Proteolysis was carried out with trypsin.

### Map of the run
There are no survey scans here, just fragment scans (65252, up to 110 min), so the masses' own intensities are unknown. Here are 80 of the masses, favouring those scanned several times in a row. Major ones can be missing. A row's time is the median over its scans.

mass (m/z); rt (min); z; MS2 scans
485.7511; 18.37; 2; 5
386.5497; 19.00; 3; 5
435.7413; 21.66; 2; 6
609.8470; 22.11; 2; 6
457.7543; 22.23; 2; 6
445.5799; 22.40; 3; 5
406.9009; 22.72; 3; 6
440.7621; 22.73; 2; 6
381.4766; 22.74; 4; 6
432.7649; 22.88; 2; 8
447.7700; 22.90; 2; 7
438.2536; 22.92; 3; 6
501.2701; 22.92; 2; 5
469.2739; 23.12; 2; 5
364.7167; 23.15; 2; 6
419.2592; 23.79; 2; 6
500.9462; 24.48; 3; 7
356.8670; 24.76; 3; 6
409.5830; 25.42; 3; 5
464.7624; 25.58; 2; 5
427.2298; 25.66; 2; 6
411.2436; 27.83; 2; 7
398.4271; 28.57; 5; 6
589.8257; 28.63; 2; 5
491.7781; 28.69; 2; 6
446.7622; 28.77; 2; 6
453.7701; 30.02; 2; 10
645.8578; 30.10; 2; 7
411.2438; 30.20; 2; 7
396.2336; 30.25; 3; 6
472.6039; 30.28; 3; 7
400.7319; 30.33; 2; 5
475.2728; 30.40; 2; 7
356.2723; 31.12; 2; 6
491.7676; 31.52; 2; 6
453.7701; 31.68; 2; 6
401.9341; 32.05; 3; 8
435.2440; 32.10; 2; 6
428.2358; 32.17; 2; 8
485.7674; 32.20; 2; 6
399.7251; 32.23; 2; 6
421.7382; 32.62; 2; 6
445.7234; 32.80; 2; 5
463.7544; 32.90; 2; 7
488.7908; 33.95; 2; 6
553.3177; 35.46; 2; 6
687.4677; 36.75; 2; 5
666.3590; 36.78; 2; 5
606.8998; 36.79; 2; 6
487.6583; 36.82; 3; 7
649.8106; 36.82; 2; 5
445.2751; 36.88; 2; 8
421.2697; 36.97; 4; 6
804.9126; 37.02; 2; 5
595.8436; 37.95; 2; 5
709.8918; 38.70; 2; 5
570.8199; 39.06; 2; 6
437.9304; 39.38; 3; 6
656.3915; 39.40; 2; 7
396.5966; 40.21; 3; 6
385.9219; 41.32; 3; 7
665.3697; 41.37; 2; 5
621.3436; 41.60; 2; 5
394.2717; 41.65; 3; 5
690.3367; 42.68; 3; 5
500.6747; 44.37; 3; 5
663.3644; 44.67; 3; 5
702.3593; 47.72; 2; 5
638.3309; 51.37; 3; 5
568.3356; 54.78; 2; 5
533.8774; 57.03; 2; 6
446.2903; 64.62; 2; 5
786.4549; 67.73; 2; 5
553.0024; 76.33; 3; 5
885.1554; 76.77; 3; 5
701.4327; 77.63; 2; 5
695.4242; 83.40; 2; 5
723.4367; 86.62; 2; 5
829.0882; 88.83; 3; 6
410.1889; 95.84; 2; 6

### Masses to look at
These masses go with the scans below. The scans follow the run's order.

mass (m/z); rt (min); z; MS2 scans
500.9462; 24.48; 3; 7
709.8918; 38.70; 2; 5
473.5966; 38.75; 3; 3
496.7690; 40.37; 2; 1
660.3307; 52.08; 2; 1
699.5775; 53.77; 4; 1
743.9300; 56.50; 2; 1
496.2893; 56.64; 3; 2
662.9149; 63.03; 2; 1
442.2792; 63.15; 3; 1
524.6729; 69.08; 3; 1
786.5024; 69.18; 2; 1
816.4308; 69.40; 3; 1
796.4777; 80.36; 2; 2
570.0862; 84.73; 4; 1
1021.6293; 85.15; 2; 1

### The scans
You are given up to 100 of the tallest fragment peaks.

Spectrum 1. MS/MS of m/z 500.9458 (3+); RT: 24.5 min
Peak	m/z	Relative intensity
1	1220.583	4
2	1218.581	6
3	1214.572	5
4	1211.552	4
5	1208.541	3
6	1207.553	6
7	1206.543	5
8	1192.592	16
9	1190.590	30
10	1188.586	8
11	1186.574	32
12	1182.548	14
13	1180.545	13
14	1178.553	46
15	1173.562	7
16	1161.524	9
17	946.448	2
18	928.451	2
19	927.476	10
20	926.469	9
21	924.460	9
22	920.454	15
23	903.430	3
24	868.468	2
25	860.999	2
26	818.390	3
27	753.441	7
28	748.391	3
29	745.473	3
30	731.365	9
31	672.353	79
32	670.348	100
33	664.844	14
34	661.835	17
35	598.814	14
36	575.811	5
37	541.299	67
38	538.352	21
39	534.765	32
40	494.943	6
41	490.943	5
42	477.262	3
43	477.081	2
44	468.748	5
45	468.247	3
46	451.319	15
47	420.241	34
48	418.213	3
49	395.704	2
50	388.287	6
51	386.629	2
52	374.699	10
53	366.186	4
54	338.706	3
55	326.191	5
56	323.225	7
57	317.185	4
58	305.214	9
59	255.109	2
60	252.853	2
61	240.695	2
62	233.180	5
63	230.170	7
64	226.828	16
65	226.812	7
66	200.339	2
Annotated peaks: [(541.299, "y7++"), (420.241, "b1"), (538.352, "y2"), (451.319, "y1"), (374.699, "b4++"), (305.214, "cleaved tag"), (731.365, "b4-NH3"), (753.441, "y4"), (494.943, "parent-H2O+++"), (366.186, "b4-NH3++"), (317.185, "b3++"), (748.391, "b4"), (818.390, "b5-NH3"), (477.262, "b2"), (418.213, "b5++"), (868.468, "y5"), (946.448, "b6-NH3")]
Best match: (+304.21)-N(+0.98)GRDSQSK(+304.21)
Est. probability: 0.99

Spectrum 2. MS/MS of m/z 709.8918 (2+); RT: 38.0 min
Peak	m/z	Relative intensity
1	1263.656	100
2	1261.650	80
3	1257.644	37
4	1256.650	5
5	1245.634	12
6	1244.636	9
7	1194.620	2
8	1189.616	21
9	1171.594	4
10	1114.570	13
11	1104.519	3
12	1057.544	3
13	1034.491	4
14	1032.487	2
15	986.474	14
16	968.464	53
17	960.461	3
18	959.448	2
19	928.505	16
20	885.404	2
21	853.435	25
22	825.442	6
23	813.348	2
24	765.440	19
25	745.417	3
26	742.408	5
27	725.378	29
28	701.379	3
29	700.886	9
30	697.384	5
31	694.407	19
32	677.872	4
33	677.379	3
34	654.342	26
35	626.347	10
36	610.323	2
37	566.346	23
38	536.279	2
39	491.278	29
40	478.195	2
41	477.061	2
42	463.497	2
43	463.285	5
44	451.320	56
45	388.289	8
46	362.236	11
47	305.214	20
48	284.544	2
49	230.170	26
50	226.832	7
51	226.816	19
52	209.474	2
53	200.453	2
Annotated peaks: [(451.320, "y1"), (968.464, "b6"), (491.278, "b2"), (725.378, "b4"), (654.342, "b3"), (853.435, "b5"), (566.346, "y2"), (305.214, "cleaved tag"), (765.440, "y4"), (694.407, "y3"), (928.505, "y5"), (362.236, "b1"), (626.347, "a3"), (700.886, "parent-H2O++"), (825.442, "a5"), (463.285, "a2"), (697.384, "a4"), (701.379, "parent-NH3++"), (677.379, "y3-NH3"), (1057.544, "y6"), (478.195, "internal YAQD")]
Best match: (+304.21)-GEYAQDK(+304.21)
Est. probability: 0.99

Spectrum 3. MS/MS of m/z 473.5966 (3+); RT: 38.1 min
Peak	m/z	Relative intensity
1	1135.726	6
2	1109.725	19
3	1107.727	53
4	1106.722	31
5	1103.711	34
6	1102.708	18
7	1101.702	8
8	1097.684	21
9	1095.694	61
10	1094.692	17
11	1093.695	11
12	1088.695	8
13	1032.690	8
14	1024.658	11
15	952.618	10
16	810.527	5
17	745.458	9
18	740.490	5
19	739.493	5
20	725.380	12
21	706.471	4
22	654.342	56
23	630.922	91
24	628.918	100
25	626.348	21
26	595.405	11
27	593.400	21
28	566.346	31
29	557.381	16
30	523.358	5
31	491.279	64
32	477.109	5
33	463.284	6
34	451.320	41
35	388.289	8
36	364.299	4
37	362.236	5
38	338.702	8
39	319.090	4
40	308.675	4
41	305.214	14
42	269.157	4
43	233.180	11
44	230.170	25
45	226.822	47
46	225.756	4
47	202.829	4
Same neutral mass as scan 2, in a different charge state and at about the same time. The peaks in common include scan 2's b1, b2, b3, b4, y1 and y2.
Annotated peaks: [(491.279, "b2"), (654.342, "b3"), (451.320, "y1"), (566.346, "y2"), (626.348, "a3"), (305.214, "cleaved tag"), (725.380, "b4"), (338.702, "y3-H2O++"), (463.284, "a2"), (362.236, "b1")]
Best match: (+304.21)-GEYAQDK(+304.21)
Est. probability: 0.98

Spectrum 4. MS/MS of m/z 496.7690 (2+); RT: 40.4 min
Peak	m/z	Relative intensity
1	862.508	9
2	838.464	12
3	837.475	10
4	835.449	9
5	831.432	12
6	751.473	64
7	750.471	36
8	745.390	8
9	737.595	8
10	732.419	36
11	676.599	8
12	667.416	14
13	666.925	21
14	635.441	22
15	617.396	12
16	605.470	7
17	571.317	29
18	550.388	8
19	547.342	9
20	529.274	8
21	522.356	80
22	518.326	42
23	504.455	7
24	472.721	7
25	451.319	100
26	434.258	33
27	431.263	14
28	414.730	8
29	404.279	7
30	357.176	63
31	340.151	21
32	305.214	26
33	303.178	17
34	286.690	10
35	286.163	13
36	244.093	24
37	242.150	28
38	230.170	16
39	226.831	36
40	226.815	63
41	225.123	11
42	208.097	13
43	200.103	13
Annotated peaks: no assignments
Best match: not identified

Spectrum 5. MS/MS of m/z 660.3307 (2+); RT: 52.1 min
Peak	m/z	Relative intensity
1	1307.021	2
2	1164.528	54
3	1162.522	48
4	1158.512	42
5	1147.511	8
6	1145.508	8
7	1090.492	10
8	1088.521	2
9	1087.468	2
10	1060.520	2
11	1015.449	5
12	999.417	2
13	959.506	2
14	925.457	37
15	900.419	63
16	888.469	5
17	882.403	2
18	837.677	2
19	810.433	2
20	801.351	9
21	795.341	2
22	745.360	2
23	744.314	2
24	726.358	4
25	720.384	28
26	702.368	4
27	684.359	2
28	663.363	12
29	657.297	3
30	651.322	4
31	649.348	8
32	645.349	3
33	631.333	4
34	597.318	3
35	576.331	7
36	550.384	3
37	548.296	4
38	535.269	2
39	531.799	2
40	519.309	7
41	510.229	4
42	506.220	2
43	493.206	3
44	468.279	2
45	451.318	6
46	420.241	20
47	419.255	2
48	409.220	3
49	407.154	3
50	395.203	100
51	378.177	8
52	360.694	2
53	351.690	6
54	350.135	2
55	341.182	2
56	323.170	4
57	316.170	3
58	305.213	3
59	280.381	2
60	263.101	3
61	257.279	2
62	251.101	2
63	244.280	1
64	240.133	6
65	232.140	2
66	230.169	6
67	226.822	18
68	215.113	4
Annotated peaks: [(395.203, "y3"), (900.419, "y8"), (925.457, "b6"), (420.241, "b1"), (663.363, "b4"), (801.351, "y7"), (378.177, "y3-NH3"), (519.309, "b2"), (576.331, "b3"), (651.322, "parent-H2O++"), (510.229, "y4"), (215.113, "y2-NH3"), (263.101, "internal FD"), (645.349, "b4-H2O"), (407.154, "internal GSFD"), (305.213, "cleaved tag"), (657.297, "y5"), (493.206, "y4-NH3"), (882.403, "y8-H2O"), (232.140, "y2"), (1088.521, "b7"), (1060.520, "a7"), (810.433, "b5"), (350.135, "internal SFD")]
Best match: (+304.21)-DVGSFDYGR
Est. probability: 0.99

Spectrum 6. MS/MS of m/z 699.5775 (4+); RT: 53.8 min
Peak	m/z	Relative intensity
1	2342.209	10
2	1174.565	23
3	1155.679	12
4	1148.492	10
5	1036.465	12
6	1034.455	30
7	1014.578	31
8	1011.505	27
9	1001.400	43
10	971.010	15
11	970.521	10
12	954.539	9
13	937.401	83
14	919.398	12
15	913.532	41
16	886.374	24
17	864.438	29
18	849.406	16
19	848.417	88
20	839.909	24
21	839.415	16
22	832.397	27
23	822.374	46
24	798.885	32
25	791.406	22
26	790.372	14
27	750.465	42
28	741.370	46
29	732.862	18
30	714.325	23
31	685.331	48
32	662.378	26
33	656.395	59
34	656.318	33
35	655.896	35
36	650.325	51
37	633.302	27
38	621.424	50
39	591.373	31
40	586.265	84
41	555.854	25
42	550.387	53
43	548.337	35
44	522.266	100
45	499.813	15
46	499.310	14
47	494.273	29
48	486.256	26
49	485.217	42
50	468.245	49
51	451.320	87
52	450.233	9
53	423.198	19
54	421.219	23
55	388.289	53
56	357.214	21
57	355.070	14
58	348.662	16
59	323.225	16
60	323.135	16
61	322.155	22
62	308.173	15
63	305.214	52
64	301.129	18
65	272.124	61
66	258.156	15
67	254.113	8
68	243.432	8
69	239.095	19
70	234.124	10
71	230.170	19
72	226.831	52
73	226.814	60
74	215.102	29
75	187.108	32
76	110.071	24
Annotated peaks: [(522.266, "b5"), (848.417, "b12++"), (586.265, "y4"), (937.401, "y8-CH4SO"), (272.124, "b3"), (305.214, "cleaved tag"), (650.325, "y5-CH4SO"), (685.331, "b6"), (822.374, "y7-CH4SO"), (1001.400, "y8"), (485.217, "y3"), (656.318, "b15+++"), (187.108, "a2"), (1034.455, "b9"), (494.273, "a5"), (215.102, "b2"), (832.397, "b7"), (662.378, "internal DNK(+304.21)"), (886.374, "y7"), (839.909, "b12-NH3++"), (110.071, "immonium H"), (421.219, "y3-CH4SO"), (714.325, "y5"), (322.155, "y2"), (423.198, "internal DGLH"), (839.415, "b12-H2O++"), (348.662, "y5-H2O++"), (308.173, "internal GLH"), (258.156, "y2-CH4SO"), (1036.465, "y9-CH4SO"), (1148.492, "b10"), (254.113, "b3-H2O")]
Best match: VDGLHYFSDNK(+304.21)DVDGDQTYM(+15.99)R
Est. probability: 0.99

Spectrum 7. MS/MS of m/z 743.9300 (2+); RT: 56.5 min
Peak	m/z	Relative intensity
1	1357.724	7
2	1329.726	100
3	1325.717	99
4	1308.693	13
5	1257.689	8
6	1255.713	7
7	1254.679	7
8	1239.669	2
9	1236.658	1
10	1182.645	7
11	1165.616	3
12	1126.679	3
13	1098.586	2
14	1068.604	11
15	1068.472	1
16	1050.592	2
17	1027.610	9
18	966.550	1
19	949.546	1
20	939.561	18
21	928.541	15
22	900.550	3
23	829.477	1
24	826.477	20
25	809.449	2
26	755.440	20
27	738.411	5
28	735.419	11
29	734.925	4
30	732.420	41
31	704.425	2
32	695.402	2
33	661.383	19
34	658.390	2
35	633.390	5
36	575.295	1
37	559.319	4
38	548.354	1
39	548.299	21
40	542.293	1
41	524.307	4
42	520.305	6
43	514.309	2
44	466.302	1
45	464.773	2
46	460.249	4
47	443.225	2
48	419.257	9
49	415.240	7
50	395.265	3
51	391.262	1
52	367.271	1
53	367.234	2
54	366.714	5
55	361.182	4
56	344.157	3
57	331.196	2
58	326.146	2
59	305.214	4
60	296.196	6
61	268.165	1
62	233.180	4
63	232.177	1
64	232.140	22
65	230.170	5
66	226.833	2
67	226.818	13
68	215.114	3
Annotated peaks: [(732.420, "b4"), (232.140, "y2"), (548.299, "b2"), (755.440, "y7"), (826.477, "y8"), (661.383, "b3"), (939.561, "y9"), (928.541, "b6"), (735.419, "parent-NH3++"), (1068.604, "y10"), (1027.610, "b7"), (419.257, "b1"), (1255.713, "b9"), (296.196, "internal PVV"), (520.305, "a2"), (738.411, "y7-NH3"), (633.390, "a3"), (524.307, "internal PVVVE"), (305.214, "cleaved tag"), (734.925, "parent-H2O++"), (460.249, "y4"), (361.182, "y3"), (559.319, "y5"), (395.265, "internal PVVV"), (900.550, "a6"), (215.114, "y2-NH3"), (1126.679, "b8"), (344.157, "y3-NH3"), (1050.592, "y10-H2O"), (704.425, "a4"), (367.234, "internal APVV"), (809.449, "y8-NH3"), (443.225, "y4-NH3"), (658.390, "y6"), (542.293, "y5-NH3"), (829.477, "b5"), (268.165, "internal APV"), (391.262, "a1")]
Best match: (+304.21)-NEIAPVVVEGR
Est. probability: 0.99

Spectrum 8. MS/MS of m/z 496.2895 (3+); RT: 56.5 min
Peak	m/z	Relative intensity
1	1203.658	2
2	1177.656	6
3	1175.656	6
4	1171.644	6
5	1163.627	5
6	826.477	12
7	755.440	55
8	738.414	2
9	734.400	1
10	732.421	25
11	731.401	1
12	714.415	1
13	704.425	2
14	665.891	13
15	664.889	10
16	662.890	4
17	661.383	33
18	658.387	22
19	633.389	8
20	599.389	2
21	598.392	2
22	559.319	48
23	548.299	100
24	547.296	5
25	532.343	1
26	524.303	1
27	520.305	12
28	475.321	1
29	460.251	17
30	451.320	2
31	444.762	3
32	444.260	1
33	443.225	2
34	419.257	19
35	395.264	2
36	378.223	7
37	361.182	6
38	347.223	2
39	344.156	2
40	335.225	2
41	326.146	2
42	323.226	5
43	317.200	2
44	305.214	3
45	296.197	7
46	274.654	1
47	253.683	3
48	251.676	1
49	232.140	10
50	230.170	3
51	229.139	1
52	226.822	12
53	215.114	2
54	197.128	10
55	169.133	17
Same neutral mass as scan 7, in a different charge state and at about the same time. Shared peaks include scan 7's b4, y2, y3, y4, y5, y6, y7 and y8.
Annotated peaks: [(548.299, "b2"), (755.440, "y7"), (559.319, "y5"), (661.383, "b3"), (732.421, "b4"), (658.387, "y6"), (419.257, "b1"), (169.133, "internal PV-CO"), (460.251, "y4"), (520.305, "a2"), (826.477, "y8"), (232.140, "y2"), (197.128, "internal PV"), (633.389, "a3"), (378.223, "y7++"), (296.197, "internal PVV"), (361.182, "y3"), (305.214, "cleaved tag"), (738.414, "y7-NH3"), (704.425, "a4"), (395.264, "internal PVVV"), (344.156, "y3-NH3"), (215.114, "y2-NH3"), (443.225, "y4-NH3"), (714.415, "b4-H2O"), (524.303, "internal PVVVE")]
Best match: (+304.21)-NEIAPVVVEGR
Est. probability: 0.99

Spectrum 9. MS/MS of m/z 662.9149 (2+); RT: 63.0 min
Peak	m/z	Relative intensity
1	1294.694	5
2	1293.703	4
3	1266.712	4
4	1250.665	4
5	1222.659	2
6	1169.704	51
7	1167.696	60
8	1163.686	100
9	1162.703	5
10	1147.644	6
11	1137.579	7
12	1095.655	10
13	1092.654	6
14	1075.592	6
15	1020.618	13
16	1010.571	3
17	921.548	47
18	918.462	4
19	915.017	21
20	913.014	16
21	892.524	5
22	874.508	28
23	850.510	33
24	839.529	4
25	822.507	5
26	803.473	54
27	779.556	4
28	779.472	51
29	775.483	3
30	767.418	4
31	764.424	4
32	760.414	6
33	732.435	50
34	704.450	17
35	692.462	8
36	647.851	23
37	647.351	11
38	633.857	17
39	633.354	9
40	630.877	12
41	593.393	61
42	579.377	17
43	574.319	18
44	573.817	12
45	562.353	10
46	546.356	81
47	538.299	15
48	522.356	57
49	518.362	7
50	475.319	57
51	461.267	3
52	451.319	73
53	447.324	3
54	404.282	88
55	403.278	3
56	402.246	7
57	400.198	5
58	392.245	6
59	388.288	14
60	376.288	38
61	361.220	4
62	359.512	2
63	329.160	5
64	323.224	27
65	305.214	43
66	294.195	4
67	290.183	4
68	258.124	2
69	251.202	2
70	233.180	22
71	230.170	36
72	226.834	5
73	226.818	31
Annotated peaks: [(404.282, "b1"), (546.356, "b3"), (451.319, "y1"), (593.393, "y3"), (475.319, "b2"), (522.356, "y2"), (803.473, "b5"), (779.472, "y4"), (732.435, "b4"), (921.548, "y6"), (305.214, "cleaved tag"), (376.288, "a1"), (850.510, "y5"), (874.508, "b6"), (518.362, "a3"), (329.160, "internal AAW"), (400.198, "internal AAWA"), (447.324, "a2"), (775.483, "a5"), (258.124, "internal AW")]
Best match: (+304.21)-VAAWAAK(+304.21)
Est. probability: 0.99

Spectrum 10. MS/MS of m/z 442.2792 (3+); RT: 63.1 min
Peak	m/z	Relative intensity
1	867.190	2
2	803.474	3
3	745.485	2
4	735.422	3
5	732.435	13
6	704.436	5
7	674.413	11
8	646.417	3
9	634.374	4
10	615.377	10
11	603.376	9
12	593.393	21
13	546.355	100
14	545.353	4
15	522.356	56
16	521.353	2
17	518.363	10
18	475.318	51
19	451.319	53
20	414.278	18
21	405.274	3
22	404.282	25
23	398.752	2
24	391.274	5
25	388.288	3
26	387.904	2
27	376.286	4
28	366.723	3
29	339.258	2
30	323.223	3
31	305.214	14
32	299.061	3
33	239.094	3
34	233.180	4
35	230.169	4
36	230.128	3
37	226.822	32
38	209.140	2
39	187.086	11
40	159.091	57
Same neutral mass as scan 9, at another charge and at about the same time. Shared peaks include that scan's b1, b2, b3, b4, b5, y1, y2 and y3.
Annotated peaks: [(546.355, "b3"), (159.091, "immonium W"), (522.356, "y2"), (451.319, "y1"), (475.318, "b2"), (404.282, "b1"), (593.393, "y3"), (305.214, "cleaved tag"), (732.435, "b4"), (518.363, "a3"), (704.436, "a4"), (376.286, "a1"), (803.474, "b5")]
Best match: (+304.21)-VAAWAAK(+304.21)
Est. probability: 0.99

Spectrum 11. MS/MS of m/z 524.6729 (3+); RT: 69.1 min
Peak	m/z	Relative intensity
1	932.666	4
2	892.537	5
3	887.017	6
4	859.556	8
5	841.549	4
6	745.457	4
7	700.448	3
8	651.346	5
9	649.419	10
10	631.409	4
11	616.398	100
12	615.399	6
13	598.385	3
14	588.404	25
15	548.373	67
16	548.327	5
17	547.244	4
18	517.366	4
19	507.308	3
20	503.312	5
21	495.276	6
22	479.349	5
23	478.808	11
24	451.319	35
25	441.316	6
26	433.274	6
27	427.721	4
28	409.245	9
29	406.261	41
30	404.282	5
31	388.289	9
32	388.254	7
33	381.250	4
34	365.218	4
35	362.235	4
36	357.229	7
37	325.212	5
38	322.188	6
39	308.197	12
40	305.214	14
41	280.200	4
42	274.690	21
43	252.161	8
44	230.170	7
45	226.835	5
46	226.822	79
Annotated peaks: [(616.398, "b3"), (548.373, "y2"), (406.261, "b1"), (451.319, "y1"), (588.404, "a3"), (274.690, "y2++"), (305.214, "cleaved tag"), (308.197, "internal PLP"), (478.808, "y6++"), (649.419, "y3"), (409.245, "internal PPLT"), (859.556, "y5"), (325.212, "y3++"), (503.312, "b2"), (841.549, "y5-H2O"), (631.409, "y3-H2O"), (598.385, "b3-H2O")]
Best match: (+304.21)-TPLPPLTPK(+304.21)
Est. probability: 0.99

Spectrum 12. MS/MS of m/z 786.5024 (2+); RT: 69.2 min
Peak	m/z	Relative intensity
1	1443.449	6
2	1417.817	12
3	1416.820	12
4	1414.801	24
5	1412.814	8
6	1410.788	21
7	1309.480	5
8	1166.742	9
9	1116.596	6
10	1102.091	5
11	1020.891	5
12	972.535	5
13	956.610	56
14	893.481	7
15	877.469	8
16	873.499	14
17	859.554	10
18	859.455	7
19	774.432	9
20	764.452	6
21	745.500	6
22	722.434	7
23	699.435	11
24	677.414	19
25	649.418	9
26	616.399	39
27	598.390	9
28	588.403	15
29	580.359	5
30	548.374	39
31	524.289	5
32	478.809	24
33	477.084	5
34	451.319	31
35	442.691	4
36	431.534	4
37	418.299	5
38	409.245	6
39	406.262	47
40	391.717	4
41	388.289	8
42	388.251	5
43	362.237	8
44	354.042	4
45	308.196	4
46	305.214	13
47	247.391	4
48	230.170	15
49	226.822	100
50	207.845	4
Same neutral mass as scan 11, at another charge and at about the same time. The peaks in common include that scan's b1, b3, y1, y2, y3, y5 and y6++.
Annotated peaks: [(956.610, "y6"), (406.262, "b1"), (548.374, "y2"), (616.399, "b3"), (451.319, "y1"), (478.809, "y6++"), (588.403, "a3"), (305.214, "cleaved tag"), (859.554, "y5"), (598.390, "b3-H2O"), (1166.742, "y8"), (649.418, "y3"), (409.245, "internal PPLT"), (308.196, "internal PLP")]
Best match: (+304.21)-TPLPPLTPK(+304.21)
Est. probability: 0.98

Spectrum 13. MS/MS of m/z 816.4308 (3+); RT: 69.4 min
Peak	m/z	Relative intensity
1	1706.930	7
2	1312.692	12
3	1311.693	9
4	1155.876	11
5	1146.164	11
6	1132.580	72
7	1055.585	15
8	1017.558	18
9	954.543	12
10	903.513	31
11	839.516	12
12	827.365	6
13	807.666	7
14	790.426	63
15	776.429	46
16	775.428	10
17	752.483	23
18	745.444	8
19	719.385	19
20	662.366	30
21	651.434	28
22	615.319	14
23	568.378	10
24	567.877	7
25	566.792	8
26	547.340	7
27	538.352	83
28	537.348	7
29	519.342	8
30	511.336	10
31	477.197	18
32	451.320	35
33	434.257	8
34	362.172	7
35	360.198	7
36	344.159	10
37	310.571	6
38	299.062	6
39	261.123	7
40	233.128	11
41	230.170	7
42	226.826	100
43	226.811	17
Annotated peaks: [(538.352, "y2"), (1132.580, "b8"), (790.426, "b5"), (451.320, "y1"), (903.513, "b6"), (662.366, "b3"), (651.434, "y3"), (752.483, "y4"), (719.385, "b4"), (1017.558, "b7"), (477.197, "internal DPYT"), (1055.585, "y7"), (839.516, "y5"), (954.543, "y6"), (233.128, "internal PY-CO"), (344.159, "internal PYT-H2O"), (434.257, "b1"), (519.342, "a2"), (547.340, "b2"), (362.172, "internal PYT"), (261.123, "internal PY")]
Best match: (+304.21)-EIDGALNDPYTDSTLSK(+304.21)
Est. probability: 0.99

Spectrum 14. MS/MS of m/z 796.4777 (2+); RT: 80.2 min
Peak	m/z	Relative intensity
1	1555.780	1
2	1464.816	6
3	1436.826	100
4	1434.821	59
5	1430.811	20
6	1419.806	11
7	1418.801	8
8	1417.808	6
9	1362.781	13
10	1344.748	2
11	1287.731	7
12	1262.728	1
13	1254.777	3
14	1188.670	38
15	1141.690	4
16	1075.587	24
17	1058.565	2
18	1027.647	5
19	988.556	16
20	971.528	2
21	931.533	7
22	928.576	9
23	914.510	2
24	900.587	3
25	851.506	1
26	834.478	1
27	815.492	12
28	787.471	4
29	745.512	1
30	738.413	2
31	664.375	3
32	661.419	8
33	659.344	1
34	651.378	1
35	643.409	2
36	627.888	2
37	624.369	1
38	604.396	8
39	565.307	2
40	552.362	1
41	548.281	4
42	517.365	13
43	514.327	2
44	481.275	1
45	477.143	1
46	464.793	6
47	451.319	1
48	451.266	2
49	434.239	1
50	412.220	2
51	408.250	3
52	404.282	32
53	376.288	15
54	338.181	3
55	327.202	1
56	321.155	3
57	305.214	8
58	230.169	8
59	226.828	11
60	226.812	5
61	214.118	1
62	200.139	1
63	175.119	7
Annotated peaks: [(1188.670, "y11"), (404.282, "b1"), (1075.587, "y10"), (988.556, "y9"), (376.288, "a1"), (517.365, "b2"), (815.492, "b6"), (928.576, "b7"), (661.419, "b4"), (604.396, "b3"), (305.214, "cleaved tag"), (931.533, "y8"), (175.119, "y1"), (1027.647, "b8"), (1141.690, "b9"), (787.471, "parent-H2O++"), (548.281, "y4-NH3"), (900.587, "a7"), (1254.777, "b10"), (664.375, "y5"), (321.155, "y2-NH3"), (338.181, "y2"), (565.307, "y4"), (971.528, "y9-NH3"), (914.510, "y8-NH3"), (451.266, "y3"), (643.409, "b4-H2O"), (1058.565, "y10-NH3"), (481.275, "internal PGLVN"), (327.202, "internal LVN"), (834.478, "y7"), (214.118, "internal VN"), (434.239, "y3-NH3")]
Best match: (+304.21)-VLSGPGLVNLYR
Est. probability: 0.99

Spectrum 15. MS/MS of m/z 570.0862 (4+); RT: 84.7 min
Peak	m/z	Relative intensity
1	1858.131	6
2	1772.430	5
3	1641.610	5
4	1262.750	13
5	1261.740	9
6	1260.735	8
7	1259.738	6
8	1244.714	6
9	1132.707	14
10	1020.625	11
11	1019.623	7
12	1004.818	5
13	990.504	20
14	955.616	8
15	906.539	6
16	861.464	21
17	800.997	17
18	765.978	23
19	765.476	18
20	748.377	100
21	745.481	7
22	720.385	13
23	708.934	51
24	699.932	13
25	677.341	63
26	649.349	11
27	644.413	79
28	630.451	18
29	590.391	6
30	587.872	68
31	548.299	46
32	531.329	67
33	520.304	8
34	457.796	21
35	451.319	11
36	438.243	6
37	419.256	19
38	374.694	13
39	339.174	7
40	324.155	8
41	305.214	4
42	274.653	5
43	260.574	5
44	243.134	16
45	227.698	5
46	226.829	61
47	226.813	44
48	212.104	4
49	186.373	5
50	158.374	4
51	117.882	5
Annotated peaks: [(748.377, "b4"), (644.413, "y8++"), (587.872, "y7++"), (531.329, "y6++"), (677.341, "b3"), (708.934, "y9++"), (548.299, "b2"), (765.978, "y10++ M+1"), (457.796, "y5++"), (861.464, "b5"), (990.504, "b6"), (419.256, "b1"), (765.476, "y10++"), (800.997, "y11++"), (243.134, "internal LE"), (699.932, "y9-H2O++"), (720.385, "a4"), (451.319, "y1"), (649.349, "a3"), (520.304, "a2"), (590.391, "y2-NH3"), (305.214, "cleaved tag")]
Best match: (+304.21)-NEEALELLFGHLRK(+304.21)
Est. probability: 0.99

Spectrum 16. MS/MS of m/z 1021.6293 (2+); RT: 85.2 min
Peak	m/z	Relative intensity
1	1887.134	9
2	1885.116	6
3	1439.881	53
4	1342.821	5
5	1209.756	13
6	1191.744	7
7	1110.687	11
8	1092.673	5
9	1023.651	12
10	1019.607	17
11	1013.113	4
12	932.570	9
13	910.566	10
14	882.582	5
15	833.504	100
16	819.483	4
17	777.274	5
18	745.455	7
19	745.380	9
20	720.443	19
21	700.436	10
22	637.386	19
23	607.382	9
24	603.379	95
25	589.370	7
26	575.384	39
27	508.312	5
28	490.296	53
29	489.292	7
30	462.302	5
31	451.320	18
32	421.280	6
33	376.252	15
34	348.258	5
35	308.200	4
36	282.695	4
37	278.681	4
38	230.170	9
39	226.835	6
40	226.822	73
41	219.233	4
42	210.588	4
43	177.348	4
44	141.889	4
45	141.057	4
Annotated peaks: [(833.504, "y5"), (603.379, "b3"), (490.296, "b2"), (1439.881, "y11"), (575.384, "a3"), (637.386, "y3"), (720.443, "y11++"), (451.320, "y1"), (1019.607, "y7"), (376.252, "b1"), (1209.756, "b9"), (1023.651, "b7"), (1110.687, "b8"), (910.566, "b6"), (700.436, "b4"), (932.570, "y6"), (607.382, "internal PPLLSV"), (1191.744, "b9-H2O"), (421.280, "internal LPPL"), (348.258, "a1"), (508.312, "internal PPLLS"), (1342.821, "y10"), (1092.673, "b8-H2O"), (462.302, "a2"), (1013.113, "parent-NH3++")]
Best match: (+304.21)-ANLPPLLSVPVGEK(+304.21)
Est. probability: 0.99

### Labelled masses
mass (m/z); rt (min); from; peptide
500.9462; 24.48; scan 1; (+304.21)-N(+0.98)GRDSQSK(+304.21)
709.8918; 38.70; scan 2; (+304.21)-GEYAQDK(+304.21)
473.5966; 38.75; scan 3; (+304.21)-GEYAQDK(+304.21)
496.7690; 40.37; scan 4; unlabelled
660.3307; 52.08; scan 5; (+304.21)-DVGSFDYGR
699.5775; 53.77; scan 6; VDGLHYFSDNK(+304.21)DVDGDQTYM(+15.99)R
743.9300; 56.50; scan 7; (+304.21)-NEIAPVVVEGR
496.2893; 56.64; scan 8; (+304.21)-NEIAPVVVEGR
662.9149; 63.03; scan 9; (+304.21)-VAAWAAK(+304.21)
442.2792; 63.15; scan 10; (+304.21)-VAAWAAK(+304.21)
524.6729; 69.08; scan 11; (+304.21)-TPLPPLTPK(+304.21)
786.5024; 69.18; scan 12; (+304.21)-TPLPPLTPK(+304.21)
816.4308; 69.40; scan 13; (+304.21)-EIDGALNDPYTDSTLSK(+304.21)
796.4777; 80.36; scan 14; (+304.21)-VLSGPGLVNLYR
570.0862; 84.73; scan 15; (+304.21)-NEEALELLFGHLRK(+304.21)
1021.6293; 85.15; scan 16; (+304.21)-ANLPPLLSVPVGEK(+304.21)